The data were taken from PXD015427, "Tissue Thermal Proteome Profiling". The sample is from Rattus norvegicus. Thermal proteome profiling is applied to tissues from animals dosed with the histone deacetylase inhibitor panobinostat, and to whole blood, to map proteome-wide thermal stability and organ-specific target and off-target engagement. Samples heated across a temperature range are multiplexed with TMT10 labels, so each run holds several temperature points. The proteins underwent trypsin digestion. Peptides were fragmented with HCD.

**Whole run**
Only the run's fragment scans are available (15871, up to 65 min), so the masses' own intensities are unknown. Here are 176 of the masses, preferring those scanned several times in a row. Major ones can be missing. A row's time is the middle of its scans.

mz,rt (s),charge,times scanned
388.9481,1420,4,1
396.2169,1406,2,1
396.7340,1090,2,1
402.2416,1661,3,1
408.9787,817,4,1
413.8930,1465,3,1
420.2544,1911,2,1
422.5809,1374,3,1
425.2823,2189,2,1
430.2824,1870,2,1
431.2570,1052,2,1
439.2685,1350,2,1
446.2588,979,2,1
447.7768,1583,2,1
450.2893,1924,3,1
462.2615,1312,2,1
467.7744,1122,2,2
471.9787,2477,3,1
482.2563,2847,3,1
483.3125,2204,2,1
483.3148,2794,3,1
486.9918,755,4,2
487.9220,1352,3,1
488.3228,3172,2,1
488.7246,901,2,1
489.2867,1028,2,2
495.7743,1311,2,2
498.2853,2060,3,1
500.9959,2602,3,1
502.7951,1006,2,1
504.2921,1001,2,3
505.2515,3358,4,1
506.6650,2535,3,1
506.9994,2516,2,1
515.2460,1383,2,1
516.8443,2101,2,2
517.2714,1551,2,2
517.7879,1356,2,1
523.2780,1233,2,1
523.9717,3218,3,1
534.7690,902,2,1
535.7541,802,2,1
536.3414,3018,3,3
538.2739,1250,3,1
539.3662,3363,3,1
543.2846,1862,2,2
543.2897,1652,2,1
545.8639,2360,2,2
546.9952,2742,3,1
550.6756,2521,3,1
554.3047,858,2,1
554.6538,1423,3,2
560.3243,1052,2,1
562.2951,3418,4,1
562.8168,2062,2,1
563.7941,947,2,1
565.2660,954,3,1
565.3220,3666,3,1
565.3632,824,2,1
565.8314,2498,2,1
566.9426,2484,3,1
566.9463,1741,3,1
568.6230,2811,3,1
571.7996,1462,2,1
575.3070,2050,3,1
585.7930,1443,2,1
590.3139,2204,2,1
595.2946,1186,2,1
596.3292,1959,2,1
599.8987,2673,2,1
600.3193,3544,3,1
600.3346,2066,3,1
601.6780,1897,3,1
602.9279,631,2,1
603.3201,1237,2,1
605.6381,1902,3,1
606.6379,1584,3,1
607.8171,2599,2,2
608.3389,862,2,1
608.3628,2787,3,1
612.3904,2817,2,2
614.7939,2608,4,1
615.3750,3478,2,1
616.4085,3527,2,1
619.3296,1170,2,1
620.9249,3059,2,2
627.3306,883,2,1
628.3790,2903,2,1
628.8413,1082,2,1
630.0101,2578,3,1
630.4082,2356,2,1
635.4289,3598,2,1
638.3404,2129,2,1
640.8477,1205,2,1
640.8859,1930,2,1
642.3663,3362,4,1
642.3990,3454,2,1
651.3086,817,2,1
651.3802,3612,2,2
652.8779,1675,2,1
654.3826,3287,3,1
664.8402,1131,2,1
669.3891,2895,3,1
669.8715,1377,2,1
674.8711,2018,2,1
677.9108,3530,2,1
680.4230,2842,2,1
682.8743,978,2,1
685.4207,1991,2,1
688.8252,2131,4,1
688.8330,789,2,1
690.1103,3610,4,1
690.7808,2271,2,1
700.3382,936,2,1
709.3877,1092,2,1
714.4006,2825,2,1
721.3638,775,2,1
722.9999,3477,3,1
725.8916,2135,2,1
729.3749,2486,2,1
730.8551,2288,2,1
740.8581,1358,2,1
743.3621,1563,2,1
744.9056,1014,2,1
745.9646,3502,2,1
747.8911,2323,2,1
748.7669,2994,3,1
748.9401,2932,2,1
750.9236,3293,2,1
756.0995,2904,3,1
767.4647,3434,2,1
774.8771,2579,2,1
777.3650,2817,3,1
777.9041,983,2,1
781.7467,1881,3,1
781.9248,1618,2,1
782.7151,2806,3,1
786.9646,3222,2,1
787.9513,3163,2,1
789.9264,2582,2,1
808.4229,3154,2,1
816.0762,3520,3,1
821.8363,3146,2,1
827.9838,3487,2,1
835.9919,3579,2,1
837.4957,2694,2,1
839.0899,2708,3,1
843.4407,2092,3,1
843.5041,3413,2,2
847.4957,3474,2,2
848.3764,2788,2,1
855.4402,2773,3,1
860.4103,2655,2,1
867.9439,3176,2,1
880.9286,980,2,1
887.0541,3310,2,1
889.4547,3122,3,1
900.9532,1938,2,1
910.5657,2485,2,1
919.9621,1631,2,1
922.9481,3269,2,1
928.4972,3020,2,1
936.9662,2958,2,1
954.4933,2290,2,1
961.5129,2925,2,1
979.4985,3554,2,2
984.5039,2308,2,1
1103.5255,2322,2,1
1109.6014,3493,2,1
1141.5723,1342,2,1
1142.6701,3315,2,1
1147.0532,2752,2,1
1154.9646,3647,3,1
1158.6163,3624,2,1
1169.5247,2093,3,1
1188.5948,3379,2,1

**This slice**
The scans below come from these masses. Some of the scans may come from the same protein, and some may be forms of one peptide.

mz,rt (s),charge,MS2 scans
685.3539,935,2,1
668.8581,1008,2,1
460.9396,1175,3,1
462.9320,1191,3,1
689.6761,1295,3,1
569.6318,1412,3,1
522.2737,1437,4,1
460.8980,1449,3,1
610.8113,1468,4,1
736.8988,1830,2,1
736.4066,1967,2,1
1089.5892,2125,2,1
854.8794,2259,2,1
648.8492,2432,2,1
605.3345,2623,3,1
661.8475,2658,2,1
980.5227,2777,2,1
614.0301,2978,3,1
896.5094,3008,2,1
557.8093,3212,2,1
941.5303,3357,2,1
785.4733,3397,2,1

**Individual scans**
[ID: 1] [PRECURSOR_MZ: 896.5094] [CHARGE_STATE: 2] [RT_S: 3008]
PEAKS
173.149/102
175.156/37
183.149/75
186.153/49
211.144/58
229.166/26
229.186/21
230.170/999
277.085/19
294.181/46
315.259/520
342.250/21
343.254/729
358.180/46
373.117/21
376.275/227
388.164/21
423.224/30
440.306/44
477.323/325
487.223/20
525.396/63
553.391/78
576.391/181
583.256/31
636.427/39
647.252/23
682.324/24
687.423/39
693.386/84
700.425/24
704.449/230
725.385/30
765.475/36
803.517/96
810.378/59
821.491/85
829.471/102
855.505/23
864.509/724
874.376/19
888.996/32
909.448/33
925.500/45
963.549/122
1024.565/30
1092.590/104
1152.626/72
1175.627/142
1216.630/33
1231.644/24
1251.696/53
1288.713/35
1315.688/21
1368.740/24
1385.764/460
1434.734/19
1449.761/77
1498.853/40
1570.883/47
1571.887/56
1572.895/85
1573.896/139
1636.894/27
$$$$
Putative peptide: [TMT6plex]-LPLM[Oxidation]EC[Carbamidomethyl]VQVTK[TMT6plex]
Reliability: 99%
Protein: ATP-dependent 6-phosphofructokinase, liver type (Pfkl, P30835) (or a close relative)
Peak identities:
- int. PL-CO, 183.149
- int. PL, 211.144
- cleaved tag, 230.170
- int. M[Oxidation]E, 277.085
- a(1), 315.259
- b(1), 343.254
- int. PLM[Oxidation], 358.180
- y(1), 376.275
- int. C[Carbamidomethyl]VQ, 388.164
- b(2), 440.306
- y(2), 477.323
- int. PLM[Oxidation]E, 487.223
- a(3), 525.396
- b(3), 553.391
- y(3), 576.391
- b(4)-CH4SO, 636.427
- int. PLM[Oxidation]EC[Carbamidomethyl], 647.252
- y(4)-NH3, 687.423
- y(10)-CH4SO++, 693.386
- b(4), 700.425
- y(4), 704.449
- y(10)++, 725.385
- b(5)-CH4SO, 765.475
- y(5), 803.517
- b(5), 829.471
- precursor-CH4SO++, 864.509
- b(6)-CH4SO, 925.500
- y(6), 963.549
- b(7)-CH4SO, 1024.565
- y(7), 1092.590
- b(8)-CH4SO, 1152.626
- y(8)-CH4SO, 1175.627
- b(8), 1216.630
- b(9)-CH4SO, 1251.696
- y(9)-CH4SO, 1288.713
- b(9), 1315.688
- y(10)-CH4SO, 1385.764
- y(10), 1449.761

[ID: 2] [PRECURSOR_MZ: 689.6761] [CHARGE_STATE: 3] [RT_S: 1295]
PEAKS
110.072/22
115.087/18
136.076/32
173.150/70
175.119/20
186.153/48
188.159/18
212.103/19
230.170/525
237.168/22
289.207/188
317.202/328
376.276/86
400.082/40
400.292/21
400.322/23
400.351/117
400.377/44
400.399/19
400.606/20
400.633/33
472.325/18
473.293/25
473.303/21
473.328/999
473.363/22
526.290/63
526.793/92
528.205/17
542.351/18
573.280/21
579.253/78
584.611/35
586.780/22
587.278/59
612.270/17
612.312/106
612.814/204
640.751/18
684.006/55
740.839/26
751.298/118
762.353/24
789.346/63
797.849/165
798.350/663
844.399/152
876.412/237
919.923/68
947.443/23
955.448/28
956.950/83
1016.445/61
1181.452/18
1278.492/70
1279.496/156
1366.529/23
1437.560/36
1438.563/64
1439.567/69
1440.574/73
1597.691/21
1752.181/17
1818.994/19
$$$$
Putative peptide: [TMT6plex]-SPGGGGSDGDRGSYDPK[TMT6plex]
Reliability: 75%
Protein: Nectin cell adhesion molecule 2 (Nectin2, A0A8I6A2S9), if the peptide is right
Peak identities:
- Y immonium, 136.076
- int. PGG, 212.103
- cleaved tag, 230.170
- y(2)++, 237.168
- a(1), 289.207
- b(1), 317.202
- y(1), 376.276
- y(2), 473.328
- y(7)++, 526.290
- b(11)++, 586.780
- y(9)++, 612.312
- precursor-NH3+++, 684.006
- b(15)++, 797.849
- b(8), 844.399
- b(10), 1016.445

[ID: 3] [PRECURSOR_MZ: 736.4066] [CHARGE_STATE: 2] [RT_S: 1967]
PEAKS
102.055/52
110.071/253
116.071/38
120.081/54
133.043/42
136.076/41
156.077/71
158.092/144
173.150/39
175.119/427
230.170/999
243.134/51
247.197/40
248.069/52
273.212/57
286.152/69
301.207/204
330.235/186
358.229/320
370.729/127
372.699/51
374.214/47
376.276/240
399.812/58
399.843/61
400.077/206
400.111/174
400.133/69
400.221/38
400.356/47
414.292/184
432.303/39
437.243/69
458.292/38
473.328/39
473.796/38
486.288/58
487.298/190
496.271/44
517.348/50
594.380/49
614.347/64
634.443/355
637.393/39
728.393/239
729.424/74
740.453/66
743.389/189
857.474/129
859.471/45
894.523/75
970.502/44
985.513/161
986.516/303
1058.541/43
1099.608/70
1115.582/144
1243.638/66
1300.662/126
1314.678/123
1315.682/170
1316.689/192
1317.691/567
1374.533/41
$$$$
Putative peptide: [TMT6plex]-QQQELELAGAR
Reliability: 99%
Protein: Rho/Rac guanine nucleotide exchange factor 18 (Arhgef18, A0A8I5ZLL3)
Peak identities:
- E immonium, 102.055
- y(1)-NH3, 158.092
- y(1), 175.119
- cleaved tag, 230.170
- y(3)-NH3, 286.152
- a(1), 330.235
- b(1), 358.229
- y(4), 374.214
- a(2), 458.292
- b(2), 486.288
- y(5), 487.298
- b(3), 614.347
- y(7), 729.424
- b(4), 743.389
- b(6), 985.513

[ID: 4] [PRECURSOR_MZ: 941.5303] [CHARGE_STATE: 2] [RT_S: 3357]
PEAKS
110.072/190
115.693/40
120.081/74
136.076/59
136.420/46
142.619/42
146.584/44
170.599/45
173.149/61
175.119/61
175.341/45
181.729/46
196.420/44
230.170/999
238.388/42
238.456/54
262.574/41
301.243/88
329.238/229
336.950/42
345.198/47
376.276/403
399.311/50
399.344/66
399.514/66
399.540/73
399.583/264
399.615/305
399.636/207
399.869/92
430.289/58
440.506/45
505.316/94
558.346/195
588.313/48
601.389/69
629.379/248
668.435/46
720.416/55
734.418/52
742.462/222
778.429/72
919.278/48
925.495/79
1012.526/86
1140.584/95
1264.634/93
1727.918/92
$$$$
Putative peptide: [TMT6plex]-VTQAIQSFC[Carbamidomethyl]LEK[TMT6plex]
Reliability: 99%
Protein: Double-strand break repair protein MRE11 (Mre11, Q9JIM0)
Peak identities:
- F immonium, 120.081
- cleaved tag, 230.170
- a(1), 301.243
- b(1), 329.238
- y(1), 376.276
- b(2), 430.289
- y(2), 505.316
- b(3), 558.346
- b(4), 629.379
- b(5), 742.462
- y(4), 778.429
- y(5), 925.495
- y(6), 1012.526
- y(7), 1140.584
- b(9), 1264.634

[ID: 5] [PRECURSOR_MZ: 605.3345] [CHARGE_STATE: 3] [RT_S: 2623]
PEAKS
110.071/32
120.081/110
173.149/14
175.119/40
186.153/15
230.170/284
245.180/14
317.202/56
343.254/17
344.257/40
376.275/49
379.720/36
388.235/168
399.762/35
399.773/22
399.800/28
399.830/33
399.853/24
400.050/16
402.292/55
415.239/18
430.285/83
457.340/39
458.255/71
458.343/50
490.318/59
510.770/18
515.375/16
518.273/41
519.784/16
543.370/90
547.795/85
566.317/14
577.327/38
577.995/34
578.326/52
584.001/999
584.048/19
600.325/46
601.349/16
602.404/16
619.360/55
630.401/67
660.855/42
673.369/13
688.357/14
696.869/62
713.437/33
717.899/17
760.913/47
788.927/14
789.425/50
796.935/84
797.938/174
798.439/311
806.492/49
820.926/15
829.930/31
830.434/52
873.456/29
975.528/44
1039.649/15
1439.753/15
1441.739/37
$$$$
Putative peptide: [TMT6plex]-SIISM[Oxidation]FDRENK[TMT6plex]
Reliability: 99%
Protein: Programmed cell death protein 6 (Pdcd6, G3V7W1)
Peak identities:
- F immonium, 120.081
- cleaved tag, 230.170
- b(1), 317.202
- y(1), 376.275
- y(4)-NH3++, 379.720
- y(4)++, 388.235
- a(2), 402.292
- b(2), 430.285
- y(2), 490.318
- y(6)-NH3++, 510.770
- a(3), 515.375
- b(3), 543.370
- precursor-CH4SO+++, 584.001
- y(3)-H2O, 601.349
- a(4), 602.404
- y(3), 619.360
- b(4), 630.401
- b(5)-CH4SO, 713.437
- y(5)-NH3, 873.456
- b(7)-CH4SO, 975.528

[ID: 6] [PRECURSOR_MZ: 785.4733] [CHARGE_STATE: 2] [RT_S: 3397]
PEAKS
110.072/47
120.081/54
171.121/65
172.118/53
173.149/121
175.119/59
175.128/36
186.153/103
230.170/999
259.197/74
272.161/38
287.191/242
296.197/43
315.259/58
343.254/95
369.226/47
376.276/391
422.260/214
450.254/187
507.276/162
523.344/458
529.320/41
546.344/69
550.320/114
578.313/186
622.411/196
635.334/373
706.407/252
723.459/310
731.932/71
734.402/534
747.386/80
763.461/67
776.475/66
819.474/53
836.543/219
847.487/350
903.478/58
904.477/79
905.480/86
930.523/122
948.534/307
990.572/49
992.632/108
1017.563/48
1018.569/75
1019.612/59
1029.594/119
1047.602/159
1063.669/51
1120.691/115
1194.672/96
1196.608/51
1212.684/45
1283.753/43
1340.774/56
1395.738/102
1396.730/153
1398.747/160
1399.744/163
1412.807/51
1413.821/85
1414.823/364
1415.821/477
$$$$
Putative peptide: [TMT6plex]-GYGAGVITVFK[TMT6plex]
Reliability: 99%
Protein: ADP-ribosylhydrolase ARH3 (Adprs, F7FP45)
Peak identities:
- F immonium, 120.081
- cleaved tag, 230.170
- a(1), 259.197
- b(1), 287.191
- y(1), 376.276
- a(2), 422.260
- b(2), 450.254
- b(3), 507.276
- y(2), 523.344
- a(4), 550.320
- b(4), 578.313
- y(3), 622.411
- b(5), 635.334
- a(6), 706.407
- y(4), 723.459
- b(6), 734.402
- precursor-H2O++, 776.475
- y(5), 836.543
- b(7), 847.487
- b(8)-H2O, 930.523
- b(8), 948.534
- y(7), 992.632
- a(9), 1019.612
- b(9)-H2O, 1029.594
- b(9), 1047.602
- y(8), 1063.669
- y(9), 1120.691
- b(10), 1194.672
- y(10), 1283.753

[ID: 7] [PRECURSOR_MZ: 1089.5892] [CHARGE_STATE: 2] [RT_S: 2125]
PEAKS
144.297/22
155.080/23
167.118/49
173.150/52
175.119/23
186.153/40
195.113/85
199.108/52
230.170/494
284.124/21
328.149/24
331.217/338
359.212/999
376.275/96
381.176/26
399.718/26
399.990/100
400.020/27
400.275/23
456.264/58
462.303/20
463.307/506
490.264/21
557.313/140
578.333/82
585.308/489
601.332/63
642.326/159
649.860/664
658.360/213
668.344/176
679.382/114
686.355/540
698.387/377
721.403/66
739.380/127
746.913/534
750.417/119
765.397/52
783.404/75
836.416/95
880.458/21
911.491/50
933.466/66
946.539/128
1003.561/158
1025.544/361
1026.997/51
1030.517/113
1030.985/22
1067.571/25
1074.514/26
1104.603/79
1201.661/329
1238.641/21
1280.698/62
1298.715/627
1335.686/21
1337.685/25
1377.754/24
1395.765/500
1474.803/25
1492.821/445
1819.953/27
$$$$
Putative peptide: [TMT6plex]-EPETPPPPTGPVATDSK[TMT6plex]
Reliability: 99%
Protein: UPF0235 protein C15orf40 homolog (Q505I4)
Peak identities:
- int. GP, 155.080
- int. PP-CO, 167.118
- int. PP, 195.113
- int. TP, 199.108
- cleaved tag, 230.170
- int. PET, 328.149
- a(1), 331.217
- b(1), 359.212
- y(1), 376.275
- b(2), 456.264
- y(2), 463.307
- int. PPPPT, 490.264
- a(3), 557.313
- y(3), 578.333
- b(3), 585.308
- y(10)++, 601.332
- y(11)++, 649.860
- a(4), 658.360
- b(4)-H2O, 668.344
- y(4), 679.382
- b(4), 686.355
- y(12)++, 698.387
- y(13)++, 746.913
- y(5), 750.417
- b(5)-H2O, 765.397
- b(5), 783.404
- b(6), 880.458
- y(7), 946.539
- y(8), 1003.561
- y(9), 1104.603
- y(10), 1201.661
- y(11)-H2O, 1280.698
- y(11), 1298.715
- y(12)-H2O, 1377.754
- y(12), 1395.765
- y(13)-H2O, 1474.803
- y(13), 1492.821
- y(16), 1819.953

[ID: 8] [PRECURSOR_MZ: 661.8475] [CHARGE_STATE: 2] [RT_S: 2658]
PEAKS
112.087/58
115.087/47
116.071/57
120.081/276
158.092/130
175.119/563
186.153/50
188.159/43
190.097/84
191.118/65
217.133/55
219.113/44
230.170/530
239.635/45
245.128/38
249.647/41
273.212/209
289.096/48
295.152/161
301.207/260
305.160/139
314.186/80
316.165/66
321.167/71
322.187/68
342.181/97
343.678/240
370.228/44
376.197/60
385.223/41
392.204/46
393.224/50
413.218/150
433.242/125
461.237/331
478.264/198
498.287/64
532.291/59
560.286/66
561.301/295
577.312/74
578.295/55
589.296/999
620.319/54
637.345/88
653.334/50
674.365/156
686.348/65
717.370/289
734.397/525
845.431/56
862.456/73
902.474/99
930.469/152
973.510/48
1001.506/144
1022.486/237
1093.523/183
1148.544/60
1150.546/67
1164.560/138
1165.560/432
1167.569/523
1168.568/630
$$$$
Putative peptide: [TMT6plex]-AC[Carbamidomethyl]QPPFAFR
Reliability: 99%
Protein: Integrin beta (Itgb2, A0A9K3Y824)
Peak identities:
- R-NH3 immonium, 112.087
- F immonium, 120.081
- y(1)-NH3, 158.092
- y(1), 175.119
- int. FA-CO, 191.118
- int. PF-CO, 217.133
- int. FA, 219.113
- cleaved tag, 230.170
- int. PF, 245.128
- a(1), 273.212
- int. C[Carbamidomethyl]Q, 289.096
- b(1), 301.207
- y(2)-NH3, 305.160
- int. PFA, 316.165
- y(2), 322.187
- int. PPF, 342.181
- y(3)-NH3, 376.197
- y(3), 393.224
- int. PPFA, 413.218
- a(2), 433.242
- b(2), 461.237
- int. PPFAF, 560.286
- a(3), 561.301
- b(3), 589.296
- y(5)-NH3, 620.319
- y(5), 637.345
- precursor-NH3++, 653.334
- b(4), 686.348
- y(6)-NH3, 717.370
- y(6), 734.397
- y(7)-NH3, 845.431
- y(7), 862.456
- a(6), 902.474
- b(6), 930.469
- a(7), 973.510
- b(7), 1001.506
- y(8), 1022.486

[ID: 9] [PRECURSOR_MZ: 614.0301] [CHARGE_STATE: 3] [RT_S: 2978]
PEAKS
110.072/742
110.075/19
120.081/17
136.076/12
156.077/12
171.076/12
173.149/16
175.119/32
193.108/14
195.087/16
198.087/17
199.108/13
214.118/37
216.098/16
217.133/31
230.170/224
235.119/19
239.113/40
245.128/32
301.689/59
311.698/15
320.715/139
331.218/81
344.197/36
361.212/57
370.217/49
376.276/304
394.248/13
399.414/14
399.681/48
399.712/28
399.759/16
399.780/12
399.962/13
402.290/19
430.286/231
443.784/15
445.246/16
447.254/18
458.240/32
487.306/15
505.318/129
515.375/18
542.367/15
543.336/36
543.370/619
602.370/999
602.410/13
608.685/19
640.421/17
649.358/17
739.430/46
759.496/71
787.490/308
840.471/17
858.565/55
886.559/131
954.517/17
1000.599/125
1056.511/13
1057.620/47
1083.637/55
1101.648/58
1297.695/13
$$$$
Putative peptide: [TMT6plex]-TVLPFVNTHPEK[TMT6plex]
Reliability: 99%
Protein: Integrin beta (Itgb2, A0A9K3Y824)
Peak identities:
- H immonium, 110.072
- F immonium, 120.081
- int. NT-H2O, 198.087
- int. VN, 214.118
- int. NT, 216.098
- int. PF-CO, 217.133
- cleaved tag, 230.170
- int. HP, 235.119
- int. TH, 239.113
- int. PF, 245.128
- y(3)++, 301.689
- b(1), 331.218
- int. PFV, 344.197
- y(4)-H2O++, 361.212
- y(4)++, 370.217
- y(1), 376.276
- a(2), 402.290
- b(2), 430.286
- int. PFVN, 458.240
- y(2)-H2O, 487.306
- y(2), 505.318
- a(3), 515.375
- b(3), 543.370
- y(3), 602.370
- b(4), 640.421
- y(9)++, 649.358
- y(4), 739.430
- a(5), 759.496
- b(5), 787.490
- y(5), 840.471
- a(6), 858.565
- b(6), 886.559
- y(6), 954.517
- b(7), 1000.599
- b(8)-H2O, 1083.637
- b(8), 1101.648

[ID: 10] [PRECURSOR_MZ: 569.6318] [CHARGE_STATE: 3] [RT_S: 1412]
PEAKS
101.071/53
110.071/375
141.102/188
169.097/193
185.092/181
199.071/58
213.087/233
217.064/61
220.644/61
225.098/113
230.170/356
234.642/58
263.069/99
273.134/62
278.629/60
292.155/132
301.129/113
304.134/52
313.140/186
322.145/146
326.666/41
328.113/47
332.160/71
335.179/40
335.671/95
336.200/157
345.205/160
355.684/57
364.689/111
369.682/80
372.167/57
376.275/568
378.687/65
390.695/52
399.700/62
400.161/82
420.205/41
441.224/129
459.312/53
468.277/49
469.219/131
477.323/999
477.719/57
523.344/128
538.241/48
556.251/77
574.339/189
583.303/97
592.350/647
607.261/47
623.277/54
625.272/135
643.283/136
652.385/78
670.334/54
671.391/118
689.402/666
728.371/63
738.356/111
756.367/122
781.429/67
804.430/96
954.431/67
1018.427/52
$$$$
Putative peptide: [TMT6plex]-THDSQQEEFK[TMT6plex]
Reliability: 99%
Protein: Rho guanine nucleotide exchange factor 5 (Arhgef5, E9PT59)
Peak identities:
- Q immonium, 101.071
- H immonium, 110.071
- cleaved tag, 230.170
- b(2)++, 234.642
- b(3)++, 292.155
- b(4)-H2O++, 326.666
- b(4)++, 335.671
- y(1), 376.275
- b(5)-H2O++, 390.695
- b(5)++, 399.700
- b(2), 468.277
- y(2), 523.344
- b(3), 583.303
- y(3), 652.385
- b(4), 670.334
- y(4), 781.429

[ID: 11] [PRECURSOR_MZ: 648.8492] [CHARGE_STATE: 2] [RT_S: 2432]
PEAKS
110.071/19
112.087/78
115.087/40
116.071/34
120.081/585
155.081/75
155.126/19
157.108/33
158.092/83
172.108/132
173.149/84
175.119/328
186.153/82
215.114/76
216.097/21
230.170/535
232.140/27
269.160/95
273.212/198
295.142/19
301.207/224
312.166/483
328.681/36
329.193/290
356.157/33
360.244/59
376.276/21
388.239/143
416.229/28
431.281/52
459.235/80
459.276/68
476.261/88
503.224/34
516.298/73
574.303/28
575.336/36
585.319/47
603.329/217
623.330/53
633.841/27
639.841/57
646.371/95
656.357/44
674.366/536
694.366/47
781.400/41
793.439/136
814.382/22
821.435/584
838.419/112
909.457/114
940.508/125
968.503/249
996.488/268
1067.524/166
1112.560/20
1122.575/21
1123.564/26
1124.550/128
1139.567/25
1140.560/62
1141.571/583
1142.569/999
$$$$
Putative peptide: [TMT6plex]-ASAGSAFFPGR
Reliability: 99%
Protein: Phenylalanine--tRNA ligase beta subunit (Farsb, Q68FT7)
Peak identities:
- R-NH3 immonium, 112.087
- F immonium, 120.081
- int. PG, 155.081
- y(1)-H2O, 157.108
- y(1)-NH3, 158.092
- y(1), 175.119
- y(2)-NH3, 215.114
- int. SAG, 216.097
- cleaved tag, 230.170
- y(2), 232.140
- a(1), 273.212
- int. FF, 295.142
- b(1), 301.207
- y(5)++, 312.166
- y(3), 329.193
- a(2), 360.244
- b(2), 388.239
- a(3), 431.281
- y(4)-NH3, 459.235
- b(3), 459.276
- y(4), 476.261
- b(4), 516.298
- a(5), 575.336
- b(5)-H2O, 585.319
- b(5), 603.329
- y(5), 623.330
- precursor-H2O++, 639.841
- a(6), 646.371
- b(6)-H2O, 656.357
- b(6), 674.366
- y(6), 694.366
- y(7), 781.400
- a(7), 793.439
- b(7), 821.435
- y(8), 838.419
- y(9), 909.457
- a(8), 940.508
- b(8), 968.503
- y(10), 996.488
- b(10), 1122.575

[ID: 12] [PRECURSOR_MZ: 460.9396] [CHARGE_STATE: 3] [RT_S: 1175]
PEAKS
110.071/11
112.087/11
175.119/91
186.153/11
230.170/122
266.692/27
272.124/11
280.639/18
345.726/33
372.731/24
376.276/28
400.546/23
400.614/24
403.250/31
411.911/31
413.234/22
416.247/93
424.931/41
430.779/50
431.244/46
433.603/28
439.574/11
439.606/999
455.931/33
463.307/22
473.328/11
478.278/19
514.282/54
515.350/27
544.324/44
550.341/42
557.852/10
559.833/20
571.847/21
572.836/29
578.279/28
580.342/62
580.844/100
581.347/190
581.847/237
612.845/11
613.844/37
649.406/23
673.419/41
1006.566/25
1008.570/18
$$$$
Putative peptide: [TMT6plex]-GGSM[Oxidation]LGTK[TMT6plex]R
Reliability: 90%
Protein: ATP-dependent 6-phosphofructokinase, liver type (Pfkl, P30835)
Peak identities:
- R-NH3 immonium, 112.087
- y(1), 175.119
- cleaved tag, 230.170
- y(2)++, 266.692
- y(4)++, 345.726
- a(3), 403.250
- b(3)-H2O, 413.234
- b(3), 431.244
- precursor-CH4SO+++, 439.606
- b(4)-CH4SO, 514.282
- y(2)-NH3, 515.350
- b(4), 578.279
- y(4)-NH3, 673.419

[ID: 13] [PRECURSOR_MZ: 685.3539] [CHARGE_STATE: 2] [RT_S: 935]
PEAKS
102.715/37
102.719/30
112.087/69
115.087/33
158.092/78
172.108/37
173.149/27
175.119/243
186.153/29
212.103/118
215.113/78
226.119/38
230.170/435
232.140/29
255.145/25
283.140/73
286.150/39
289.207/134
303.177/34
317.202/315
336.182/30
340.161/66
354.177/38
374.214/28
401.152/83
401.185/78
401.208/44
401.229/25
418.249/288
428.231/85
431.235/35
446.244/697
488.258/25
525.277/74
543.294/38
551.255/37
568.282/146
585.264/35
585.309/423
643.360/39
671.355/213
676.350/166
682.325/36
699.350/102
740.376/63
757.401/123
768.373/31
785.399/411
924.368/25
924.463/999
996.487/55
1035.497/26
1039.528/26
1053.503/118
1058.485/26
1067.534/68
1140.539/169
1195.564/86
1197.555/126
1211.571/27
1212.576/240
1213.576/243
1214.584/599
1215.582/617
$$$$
Putative peptide: [TMT6plex]-SEPQNPGGAAGR
Reliability: 99%
Protein: small monomeric GTPase (Rab5b, F7F3T1)
Peak identities:
- R-NH3 immonium, 112.087
- y(1)-NH3, 158.092
- y(1), 175.119
- int. NP, 212.103
- y(2)-NH3, 215.113
- int. PQ, 226.119
- cleaved tag, 230.170
- y(2), 232.140
- int. PGGA, 283.140
- y(3)-NH3, 286.150
- a(1), 289.207
- y(3), 303.177
- b(1), 317.202
- int. PQN, 340.161
- int. PGGAA, 354.177
- y(4), 374.214
- a(2), 418.249
- b(2)-H2O, 428.231
- y(5), 431.235
- b(2), 446.244
- y(6), 488.258
- b(3), 543.294
- int. PQNPGG, 551.255
- y(7)-NH3, 568.282
- y(7), 585.309
- a(4), 643.360
- b(4), 671.355
- precursor-H2O++, 676.350
- y(8)-NH3, 682.325
- y(8), 699.350
- a(5), 757.401
- b(5)-NH3, 768.373
- b(5), 785.399
- y(10), 924.463
- b(8), 996.487
- y(11)-H2O, 1035.497
- y(11), 1053.503
- b(9), 1067.534

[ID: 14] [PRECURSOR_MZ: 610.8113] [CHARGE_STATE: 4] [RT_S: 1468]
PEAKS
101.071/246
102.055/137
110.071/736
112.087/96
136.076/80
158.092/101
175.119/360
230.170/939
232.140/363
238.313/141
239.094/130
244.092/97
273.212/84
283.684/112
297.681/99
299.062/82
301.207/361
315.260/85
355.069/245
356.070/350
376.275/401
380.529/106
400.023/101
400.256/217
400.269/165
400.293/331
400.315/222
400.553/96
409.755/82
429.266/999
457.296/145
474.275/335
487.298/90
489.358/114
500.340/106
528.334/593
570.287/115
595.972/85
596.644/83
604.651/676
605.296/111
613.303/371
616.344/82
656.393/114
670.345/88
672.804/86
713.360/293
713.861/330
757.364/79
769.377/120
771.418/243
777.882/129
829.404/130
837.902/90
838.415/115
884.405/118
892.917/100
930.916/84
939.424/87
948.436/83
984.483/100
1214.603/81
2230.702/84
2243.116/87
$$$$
Putative peptide: [TMT6plex]-AQVQDNESLSHLNREQEGR at M+1
Reliability: 98%
Protein: Golgin subfamily A member 2 (Golga2, Q62839)
Peak identities:
- Q immonium, 101.071
- E immonium, 102.055
- H immonium, 110.071
- R-NH3 immonium, 112.087
- y(1)-NH3, 158.092
- y(1), 175.119
- cleaved tag, 230.170
- y(2), 232.140
- a(1), 273.212
- b(1), 301.207
- b(2), 429.266
- a(3), 500.340
- b(3), 528.334
- y(10)++, 613.303
- b(4), 656.393
- y(12)++, 713.360
- y(12)++ iso1, 713.861
- y(6)-NH3, 757.364
- y(13)-NH3++, 769.377
- b(5), 771.418
- y(13)++, 777.882
- y(8)-NH3, 984.483

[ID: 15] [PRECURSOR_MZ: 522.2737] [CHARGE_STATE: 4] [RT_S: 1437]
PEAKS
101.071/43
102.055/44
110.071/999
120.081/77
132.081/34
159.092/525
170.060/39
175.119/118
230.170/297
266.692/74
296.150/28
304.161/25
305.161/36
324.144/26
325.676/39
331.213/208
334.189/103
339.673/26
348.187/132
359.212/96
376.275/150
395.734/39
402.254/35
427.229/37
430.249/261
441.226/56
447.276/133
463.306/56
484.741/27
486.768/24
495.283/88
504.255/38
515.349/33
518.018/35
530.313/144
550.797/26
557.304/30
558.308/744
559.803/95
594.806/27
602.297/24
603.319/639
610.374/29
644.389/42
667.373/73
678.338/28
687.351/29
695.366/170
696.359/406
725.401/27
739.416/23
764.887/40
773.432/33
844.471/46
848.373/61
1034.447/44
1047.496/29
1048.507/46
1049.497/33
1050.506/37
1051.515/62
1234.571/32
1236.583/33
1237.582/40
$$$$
Putative peptide: [TMT6plex]-EAQHWSEQAEERK[TMT6plex]
Reliability: 99%
Protein: Golgin subfamily A member 2 (Golga2, Q62839)
Peak identities:
- Q immonium, 101.071
- E immonium, 102.055
- H immonium, 110.071
- W immonium, 159.092
- cleaved tag, 230.170
- y(2)++, 266.692
- int. HW-CO, 296.150
- int. HW, 324.144
- y(3)++, 331.213
- b(4)-NH3++, 339.673
- b(4)++, 348.187
- b(1), 359.212
- y(1), 376.275
- y(4)++, 395.734
- a(2), 402.254
- b(2), 430.249
- b(5)++, 441.226
- b(6)++, 484.741
- y(6)-NH3++, 486.768
- y(6)++, 495.283
- y(2)-NH3, 515.349
- precursor-NH3++++, 518.018
- a(3), 530.313
- y(7)-H2O++, 550.797
- b(3), 558.308
- y(7)++, 559.803
- y(8)-NH3++, 594.806
- y(8)++, 603.319
- y(3)-NH3, 644.389
- a(4), 667.373
- b(4)-NH3, 678.338
- y(9)-H2O++, 687.351
- b(4), 695.366
- y(9)++, 696.359
- y(10)++, 764.887
- y(4)-NH3, 773.432
- y(5)-NH3, 844.471

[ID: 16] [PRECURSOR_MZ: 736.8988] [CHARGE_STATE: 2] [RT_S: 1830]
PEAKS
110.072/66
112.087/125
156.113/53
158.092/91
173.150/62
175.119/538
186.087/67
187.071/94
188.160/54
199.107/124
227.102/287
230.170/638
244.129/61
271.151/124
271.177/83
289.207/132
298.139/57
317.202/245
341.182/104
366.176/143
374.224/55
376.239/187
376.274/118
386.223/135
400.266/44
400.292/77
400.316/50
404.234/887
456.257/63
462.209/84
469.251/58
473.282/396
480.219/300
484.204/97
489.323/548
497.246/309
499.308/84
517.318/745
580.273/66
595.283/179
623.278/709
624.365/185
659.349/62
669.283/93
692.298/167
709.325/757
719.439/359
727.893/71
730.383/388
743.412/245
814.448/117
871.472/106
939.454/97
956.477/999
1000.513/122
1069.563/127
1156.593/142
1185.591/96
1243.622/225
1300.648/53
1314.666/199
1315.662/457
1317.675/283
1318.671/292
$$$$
Putative peptide: [TMT6plex]-SSIPEAGEGQIR
Reliability: 99%
Protein: Iron-sulfur cluster assembly 2 homolog, mitochondrial (Isca2, A0A8I5ZSL2)
Peak identities:
- R-NH3 immonium, 112.087
- y(1)-NH3, 158.092
- y(1), 175.119
- int. GQ, 186.087
- int. GE, 187.071
- int. PE-CO, 199.107
- int. PE, 227.102
- cleaved tag, 230.170
- y(2)-NH3, 271.177
- a(1), 289.207
- int. PEA, 298.139
- b(1), 317.202
- a(2), 376.239
- b(2)-H2O, 386.223
- b(2), 404.234
- y(4)-NH3, 456.257
- y(4), 473.282
- int. PEAGE, 484.204
- a(3), 489.323
- b(3)-H2O, 499.308
- b(3), 517.318
- y(6), 659.349
- precursor-H2O++, 727.893
- y(7), 730.383
- b(5), 743.412
- b(6), 814.448
- b(7), 871.472
- y(9)-NH3, 939.454
- y(9), 956.477
- b(8), 1000.513
- y(10), 1069.563
- y(11), 1156.593
- b(10), 1185.591

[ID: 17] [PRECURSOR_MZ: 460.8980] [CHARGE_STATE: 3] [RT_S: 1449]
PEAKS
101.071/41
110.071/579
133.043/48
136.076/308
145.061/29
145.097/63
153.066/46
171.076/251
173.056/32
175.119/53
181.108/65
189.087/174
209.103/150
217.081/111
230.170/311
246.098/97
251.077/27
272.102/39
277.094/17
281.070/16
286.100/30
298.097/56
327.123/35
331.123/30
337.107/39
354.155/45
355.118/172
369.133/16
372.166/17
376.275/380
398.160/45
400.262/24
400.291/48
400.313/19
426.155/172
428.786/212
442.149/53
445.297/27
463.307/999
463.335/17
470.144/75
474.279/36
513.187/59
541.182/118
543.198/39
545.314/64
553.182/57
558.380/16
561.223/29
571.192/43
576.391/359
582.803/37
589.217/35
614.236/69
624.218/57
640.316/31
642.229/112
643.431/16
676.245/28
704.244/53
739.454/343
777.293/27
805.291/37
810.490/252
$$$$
Putative peptide: TDGC[Carbamidomethyl]HAYLSK[TMT6plex]
Reliability: 99%
Protein: Adenylyl cyclase-associated protein 1 (Cap1, Q08163)
Peak identities:
- H immonium, 110.071
- C(cam) immonium, 133.043
- Y immonium, 136.076
- int. DG-CO, 145.061
- int. DG, 173.056
- int. HA-CO, 181.108
- a(2), 189.087
- int. HA, 209.103
- b(2), 217.081
- cleaved tag, 230.170
- b(5)-H2O++, 277.094
- b(5)++, 286.100
- int. C[Carbamidomethyl]H, 298.097
- int. GC[Carbamidomethyl]H, 355.118
- int. C[Carbamidomethyl]HA, 369.133
- int. HAY, 372.166
- y(1), 376.275
- int. GC[Carbamidomethyl]HA, 426.155
- y(2)-H2O, 445.297
- y(2), 463.307
- int. DGC[Carbamidomethyl]H, 470.144
- y(6)++, 474.279
- a(5), 543.198
- b(5)-H2O, 553.182
- y(3)-H2O, 558.380
- b(5), 571.192
- y(3), 576.391
- y(8)++, 582.803
- a(6), 614.236
- b(6)-H2O, 624.218
- y(9)++, 640.316
- b(6), 642.229
- y(4), 739.454
- a(7), 777.293
- b(7), 805.291
- y(5), 810.490

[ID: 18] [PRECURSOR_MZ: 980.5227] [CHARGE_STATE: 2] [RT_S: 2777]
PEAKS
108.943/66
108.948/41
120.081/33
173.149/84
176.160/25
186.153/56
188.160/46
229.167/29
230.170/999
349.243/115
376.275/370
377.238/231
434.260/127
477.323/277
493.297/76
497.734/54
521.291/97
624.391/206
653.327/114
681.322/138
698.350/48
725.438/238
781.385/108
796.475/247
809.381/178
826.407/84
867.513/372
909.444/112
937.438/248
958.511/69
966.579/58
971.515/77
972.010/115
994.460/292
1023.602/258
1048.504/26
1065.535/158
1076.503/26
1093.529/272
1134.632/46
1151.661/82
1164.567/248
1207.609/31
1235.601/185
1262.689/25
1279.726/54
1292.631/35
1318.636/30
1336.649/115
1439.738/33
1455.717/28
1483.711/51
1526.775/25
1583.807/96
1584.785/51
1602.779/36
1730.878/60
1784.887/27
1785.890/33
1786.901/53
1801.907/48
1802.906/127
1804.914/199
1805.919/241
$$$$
Putative peptide: [TMT6plex]-FGSC[Carbamidomethyl]QQGVAATFTK[TMT6plex]
Reliability: 99%
Protein: Integrin subunit alpha 6 (Itga6, A0ABK0LL92)
Peak identities:
- F immonium, 120.081
- cleaved tag, 230.170
- a(1), 349.243
- y(1), 376.275
- b(1), 377.238
- b(2), 434.260
- y(2), 477.323
- a(3), 493.297
- b(3), 521.291
- y(3), 624.391
- a(4), 653.327
- b(4), 681.322
- y(4), 725.438
- a(5), 781.385
- y(5), 796.475
- b(5), 809.381
- y(6), 867.513
- a(6), 909.444
- b(6), 937.438
- y(7), 966.579
- precursor-H2O++, 971.515
- precursor-NH3++, 972.010
- b(7), 994.460
- y(8), 1023.602
- a(8), 1065.535
- b(8)-NH3, 1076.503
- b(8), 1093.529
- y(9)-NH3, 1134.632
- y(9), 1151.661
- b(9), 1164.567
- a(10), 1207.609
- b(10), 1235.601
- y(10)-NH3, 1262.689
- y(10), 1279.726
- b(11)-H2O, 1318.636
- b(11), 1336.649
- y(11), 1439.738
- a(12), 1455.717
- b(12), 1483.711
- y(12), 1526.775
- y(13), 1583.807

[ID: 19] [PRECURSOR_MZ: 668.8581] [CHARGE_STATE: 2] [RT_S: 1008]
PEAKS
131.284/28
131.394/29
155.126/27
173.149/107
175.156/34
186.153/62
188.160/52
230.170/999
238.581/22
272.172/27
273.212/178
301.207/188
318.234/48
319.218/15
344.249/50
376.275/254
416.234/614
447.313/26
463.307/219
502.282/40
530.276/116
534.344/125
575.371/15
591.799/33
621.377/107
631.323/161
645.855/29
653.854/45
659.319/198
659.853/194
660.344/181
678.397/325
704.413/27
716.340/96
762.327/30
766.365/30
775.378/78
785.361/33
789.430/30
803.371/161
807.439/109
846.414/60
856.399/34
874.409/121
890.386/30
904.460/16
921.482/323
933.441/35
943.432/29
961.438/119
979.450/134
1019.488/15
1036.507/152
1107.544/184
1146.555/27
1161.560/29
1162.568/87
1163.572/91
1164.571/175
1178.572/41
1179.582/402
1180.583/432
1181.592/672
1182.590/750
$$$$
Putative peptide: [TMT6plex]-ADNEGSASK[TMT6plex]
Reliability: 99%
Protein: X-ray repair cross-complementing protein 6 (G22p1, Q8VIB1)
Peak identities:
- cleaved tag, 230.170
- a(1), 273.212
- b(1), 301.207
- y(1), 376.275
- b(2), 416.234
- y(2), 463.307
- a(3), 502.282
- b(3), 530.276
- y(3), 534.344
- y(4), 621.377
- a(4), 631.323
- b(4), 659.319
- precursor-H2O++, 659.853
- precursor-NH3++, 660.344
- y(5), 678.397
- b(5), 716.340
- a(6), 775.378
- b(6)-H2O, 785.361
- y(6)-H2O, 789.430
- b(6), 803.371
- y(6), 807.439
- a(7), 846.414
- b(7)-H2O, 856.399
- b(7), 874.409
- y(7)-NH3, 904.460
- y(7), 921.482
- a(8), 933.441
- b(8)-H2O, 943.432
- b(8), 961.438
- y(8)-NH3, 1019.488
- y(8), 1036.507

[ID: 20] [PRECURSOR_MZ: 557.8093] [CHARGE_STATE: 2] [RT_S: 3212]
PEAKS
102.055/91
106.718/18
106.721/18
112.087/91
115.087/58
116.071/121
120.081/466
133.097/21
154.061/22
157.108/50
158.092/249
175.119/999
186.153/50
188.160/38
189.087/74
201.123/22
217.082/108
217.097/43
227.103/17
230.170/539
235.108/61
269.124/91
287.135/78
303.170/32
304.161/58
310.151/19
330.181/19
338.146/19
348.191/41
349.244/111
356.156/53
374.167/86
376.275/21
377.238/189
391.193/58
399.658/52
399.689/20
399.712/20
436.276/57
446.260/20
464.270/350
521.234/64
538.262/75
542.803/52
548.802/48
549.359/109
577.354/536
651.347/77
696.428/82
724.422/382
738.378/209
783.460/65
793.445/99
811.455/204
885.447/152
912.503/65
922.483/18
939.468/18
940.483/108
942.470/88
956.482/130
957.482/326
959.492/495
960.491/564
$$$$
Putative peptide: [TMT6plex]-FSLFSER
Reliability: 99%
Protein: Integrin subunit alpha 6 (Itga6, A0ABK0LL92)
Peak identities:
- E immonium, 102.055
- R-NH3 immonium, 112.087
- F immonium, 120.081
- y(1)-H2O, 157.108
- y(1)-NH3, 158.092
- y(1), 175.119
- int. SE-CO, 189.087
- int. SL, 201.123
- int. SE, 217.082
- int. FS-H2O, 217.097
- cleaved tag, 230.170
- int. FS, 235.108
- y(2)-NH3, 287.135
- y(2), 304.161
- int. SLF-H2O, 330.181
- int. SLF, 348.191
- a(1), 349.244
- y(3)-NH3, 374.167
- b(1), 377.238
- y(3), 391.193
- a(2), 436.276
- b(2)-H2O, 446.260
- b(2), 464.270
- y(4)-NH3, 521.234
- y(4), 538.262
- precursor-H2O++, 548.802
- a(3), 549.359
- b(3), 577.354
- y(5), 651.347
- a(4), 696.428
- b(4), 724.422
- y(6), 738.378
- a(5), 783.460
- b(5)-H2O, 793.445
- b(5), 811.455
- b(6)-H2O, 922.483

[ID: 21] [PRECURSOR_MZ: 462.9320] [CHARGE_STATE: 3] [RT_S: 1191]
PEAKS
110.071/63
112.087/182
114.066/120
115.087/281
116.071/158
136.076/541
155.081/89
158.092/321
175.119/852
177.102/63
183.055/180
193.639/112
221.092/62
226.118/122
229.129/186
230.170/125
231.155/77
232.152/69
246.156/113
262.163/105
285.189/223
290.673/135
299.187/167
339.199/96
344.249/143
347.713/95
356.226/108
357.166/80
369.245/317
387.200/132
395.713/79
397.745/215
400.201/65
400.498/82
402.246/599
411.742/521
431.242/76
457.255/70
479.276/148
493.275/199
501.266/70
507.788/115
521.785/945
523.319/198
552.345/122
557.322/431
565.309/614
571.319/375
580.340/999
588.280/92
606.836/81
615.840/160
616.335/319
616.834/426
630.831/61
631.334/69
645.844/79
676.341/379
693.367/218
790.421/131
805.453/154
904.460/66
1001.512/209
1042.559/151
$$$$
Putative peptide: [TMT6plex]-RPGGPQYGVAR
Reliability: 99%
Protein: Protein-tyrosine kinase 2-beta (Ptk2b, P70600)
Peak identities:
- R-NH3 immonium, 112.087
- Y immonium, 136.076
- int. PG, 155.081
- y(1)-NH3, 158.092
- y(1), 175.119
- b(1)++, 193.639
- int. YG, 221.092
- int. PQ, 226.118
- y(2)-NH3, 229.129
- cleaved tag, 230.170
- y(2), 246.156
- b(3)-NH3++, 262.163
- b(4)-NH3++, 290.673
- b(4)++, 299.187
- b(5)-NH3++, 339.199
- b(5)++, 347.713
- y(7)-NH3++, 387.200
- y(7)++, 395.713
- y(4), 402.246
- b(6)++, 411.742
- precursor-NH3+++, 457.255
- b(7)++, 493.275
- y(10)++, 501.266
- b(8)++, 521.785
- b(3)-NH3, 523.319
- y(5), 565.309
- b(9)++, 571.319
- b(4)-NH3, 580.340
- b(10)++, 606.836
- y(6)-NH3, 676.341
- y(6), 693.367
- y(7), 790.421
- b(6)-NH3, 805.453
- y(9), 904.460
- y(10), 1001.512
- b(8), 1042.559

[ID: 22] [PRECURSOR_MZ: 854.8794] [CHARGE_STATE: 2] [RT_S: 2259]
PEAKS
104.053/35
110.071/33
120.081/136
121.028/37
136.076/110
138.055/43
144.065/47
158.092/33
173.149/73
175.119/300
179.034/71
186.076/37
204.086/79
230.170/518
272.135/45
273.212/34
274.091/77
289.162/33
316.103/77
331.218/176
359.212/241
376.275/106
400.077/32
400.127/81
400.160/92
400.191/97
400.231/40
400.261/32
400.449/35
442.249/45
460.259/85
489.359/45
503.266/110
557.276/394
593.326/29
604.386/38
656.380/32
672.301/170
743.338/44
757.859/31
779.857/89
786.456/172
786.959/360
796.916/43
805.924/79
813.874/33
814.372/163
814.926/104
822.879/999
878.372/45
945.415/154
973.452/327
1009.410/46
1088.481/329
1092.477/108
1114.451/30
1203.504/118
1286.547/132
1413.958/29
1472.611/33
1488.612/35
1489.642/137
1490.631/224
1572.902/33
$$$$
Putative peptide: [TMT6plex]-EM[Oxidation]N[Deamidated]DAAMFYTNR
Reliability: 99%
Protein: Adenylyl cyclase-associated protein 1 (Cap1, Q08163)
Peak identities:
- M immonium, 104.053
- F immonium, 120.081
- Y immonium, 136.076
- y(1)-NH3, 158.092
- y(1), 175.119
- cleaved tag, 230.170
- y(2)-NH3, 272.135
- y(2), 289.162
- a(1), 331.218
- b(1), 359.212
- b(2)-CH4SO, 442.249
- b(3)-CH4SO, 557.276
- b(4)-CH4SO, 672.301
- b(5)-CH4SO, 743.338
- b(6)-CH4SO, 814.372
- precursor-CH4SO++, 822.879
- b(6), 878.372
- b(7)-CH4SO, 945.415
- y(8), 973.452
- b(7), 1009.410
- y(9), 1088.481
- b(8)-CH4SO, 1092.477
- y(10), 1203.504
- y(11)-CH4SO, 1286.547

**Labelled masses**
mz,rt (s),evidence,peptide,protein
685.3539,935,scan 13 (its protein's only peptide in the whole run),[TMT6plex]-SEPQNPGGAAGR,Rab5b (rests on one peptide)
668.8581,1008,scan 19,[TMT6plex]-ADNEGSASK[TMT6plex],G22p1
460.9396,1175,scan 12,[TMT6plex]-GGSM[Oxidation]LGTK[TMT6plex]R,Pfkl
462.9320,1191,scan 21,[TMT6plex]-RPGGPQYGVAR,Ptk2b
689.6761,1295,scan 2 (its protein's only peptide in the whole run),[TMT6plex]-SPGGGGSDGDRGSYDPK[TMT6plex] (uncertain),"Nectin2, if the peptide is right (rests on one peptide)"
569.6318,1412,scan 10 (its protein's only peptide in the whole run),[TMT6plex]-THDSQQEEFK[TMT6plex],Arhgef5 (rests on one peptide)
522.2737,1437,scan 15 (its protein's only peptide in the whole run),[TMT6plex]-EAQHWSEQAEERK[TMT6plex],Golga2 (rests on one peptide)
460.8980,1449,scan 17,TDGC[Carbamidomethyl]HAYLSK[TMT6plex],Cap1
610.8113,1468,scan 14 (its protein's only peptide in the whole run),[TMT6plex]-AQVQDNESLSHLNREQEGR at M+1,Golga2 (rests on one peptide)
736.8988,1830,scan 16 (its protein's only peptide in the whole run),[TMT6plex]-SSIPEAGEGQIR,Isca2 (rests on one peptide)
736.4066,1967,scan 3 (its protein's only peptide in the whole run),[TMT6plex]-QQQELELAGAR,Arhgef18 (rests on one peptide)
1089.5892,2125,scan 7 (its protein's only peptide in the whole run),[TMT6plex]-EPETPPPPTGPVATDSK[TMT6plex],UPF0235 protein C15orf40 homolog (Q505I4) (rests on one peptide)
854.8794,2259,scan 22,[TMT6plex]-EM[Oxidation]N[Deamidated]DAAMFYTNR,Cap1
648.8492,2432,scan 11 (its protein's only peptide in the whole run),[TMT6plex]-ASAGSAFFPGR,Farsb (rests on one peptide)
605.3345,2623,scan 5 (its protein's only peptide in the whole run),[TMT6plex]-SIISM[Oxidation]FDRENK[TMT6plex],Pdcd6 (rests on one peptide)
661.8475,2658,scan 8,[TMT6plex]-AC[Carbamidomethyl]QPPFAFR,Itgb2
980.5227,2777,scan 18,[TMT6plex]-FGSC[Carbamidomethyl]QQGVAATFTK[TMT6plex],Itga6
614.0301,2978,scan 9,[TMT6plex]-TVLPFVNTHPEK[TMT6plex],Itgb2
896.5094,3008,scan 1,[TMT6plex]-LPLM[Oxidation]EC[Carbamidomethyl]VQVTK[TMT6plex],Pfkl (or a close relative)
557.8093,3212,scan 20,[TMT6plex]-FSLFSER,Itga6
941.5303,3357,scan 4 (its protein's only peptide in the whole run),[TMT6plex]-VTQAIQSFC[Carbamidomethyl]LEK[TMT6plex],Mre11 (rests on one peptide)
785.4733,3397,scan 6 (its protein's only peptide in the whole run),[TMT6plex]-GYGAGVITVFK[TMT6plex],Adprs (rests on one peptide)

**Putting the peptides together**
- Scans 1 and 12: 2 peptides of ATP-dependent 6-phosphofructokinase, liver type (Pfkl, P30835). These scans cover residues 346-356 and 462-470 of its 780 residues. 1 of the peptides could also come from a close relative.
- Scans 8 and 9: 2 peptides of Integrin beta (Itgb2, A0A9K3Y824). These scans cover residues 175-186 and 197-205 of its 768 residues.
- Scans 14 and 15: 2 peptides of Golgin subfamily A member 2 (Golga2, Q62839). These scans cover residues 485-503 and 510-522 of its 998 residues.
- Scans 17 and 22: 2 peptides of Adenylyl cyclase-associated protein 1 (Cap1, Q08163). These scans cover residues 155-166 and 412-421 of its 474 residues.
- Scans 18 and 20: 2 peptides of Integrin subunit alpha 6 (Itga6, A0ABK0LL92). These scans cover residues 185-198 and 954-960 of its 1129 residues.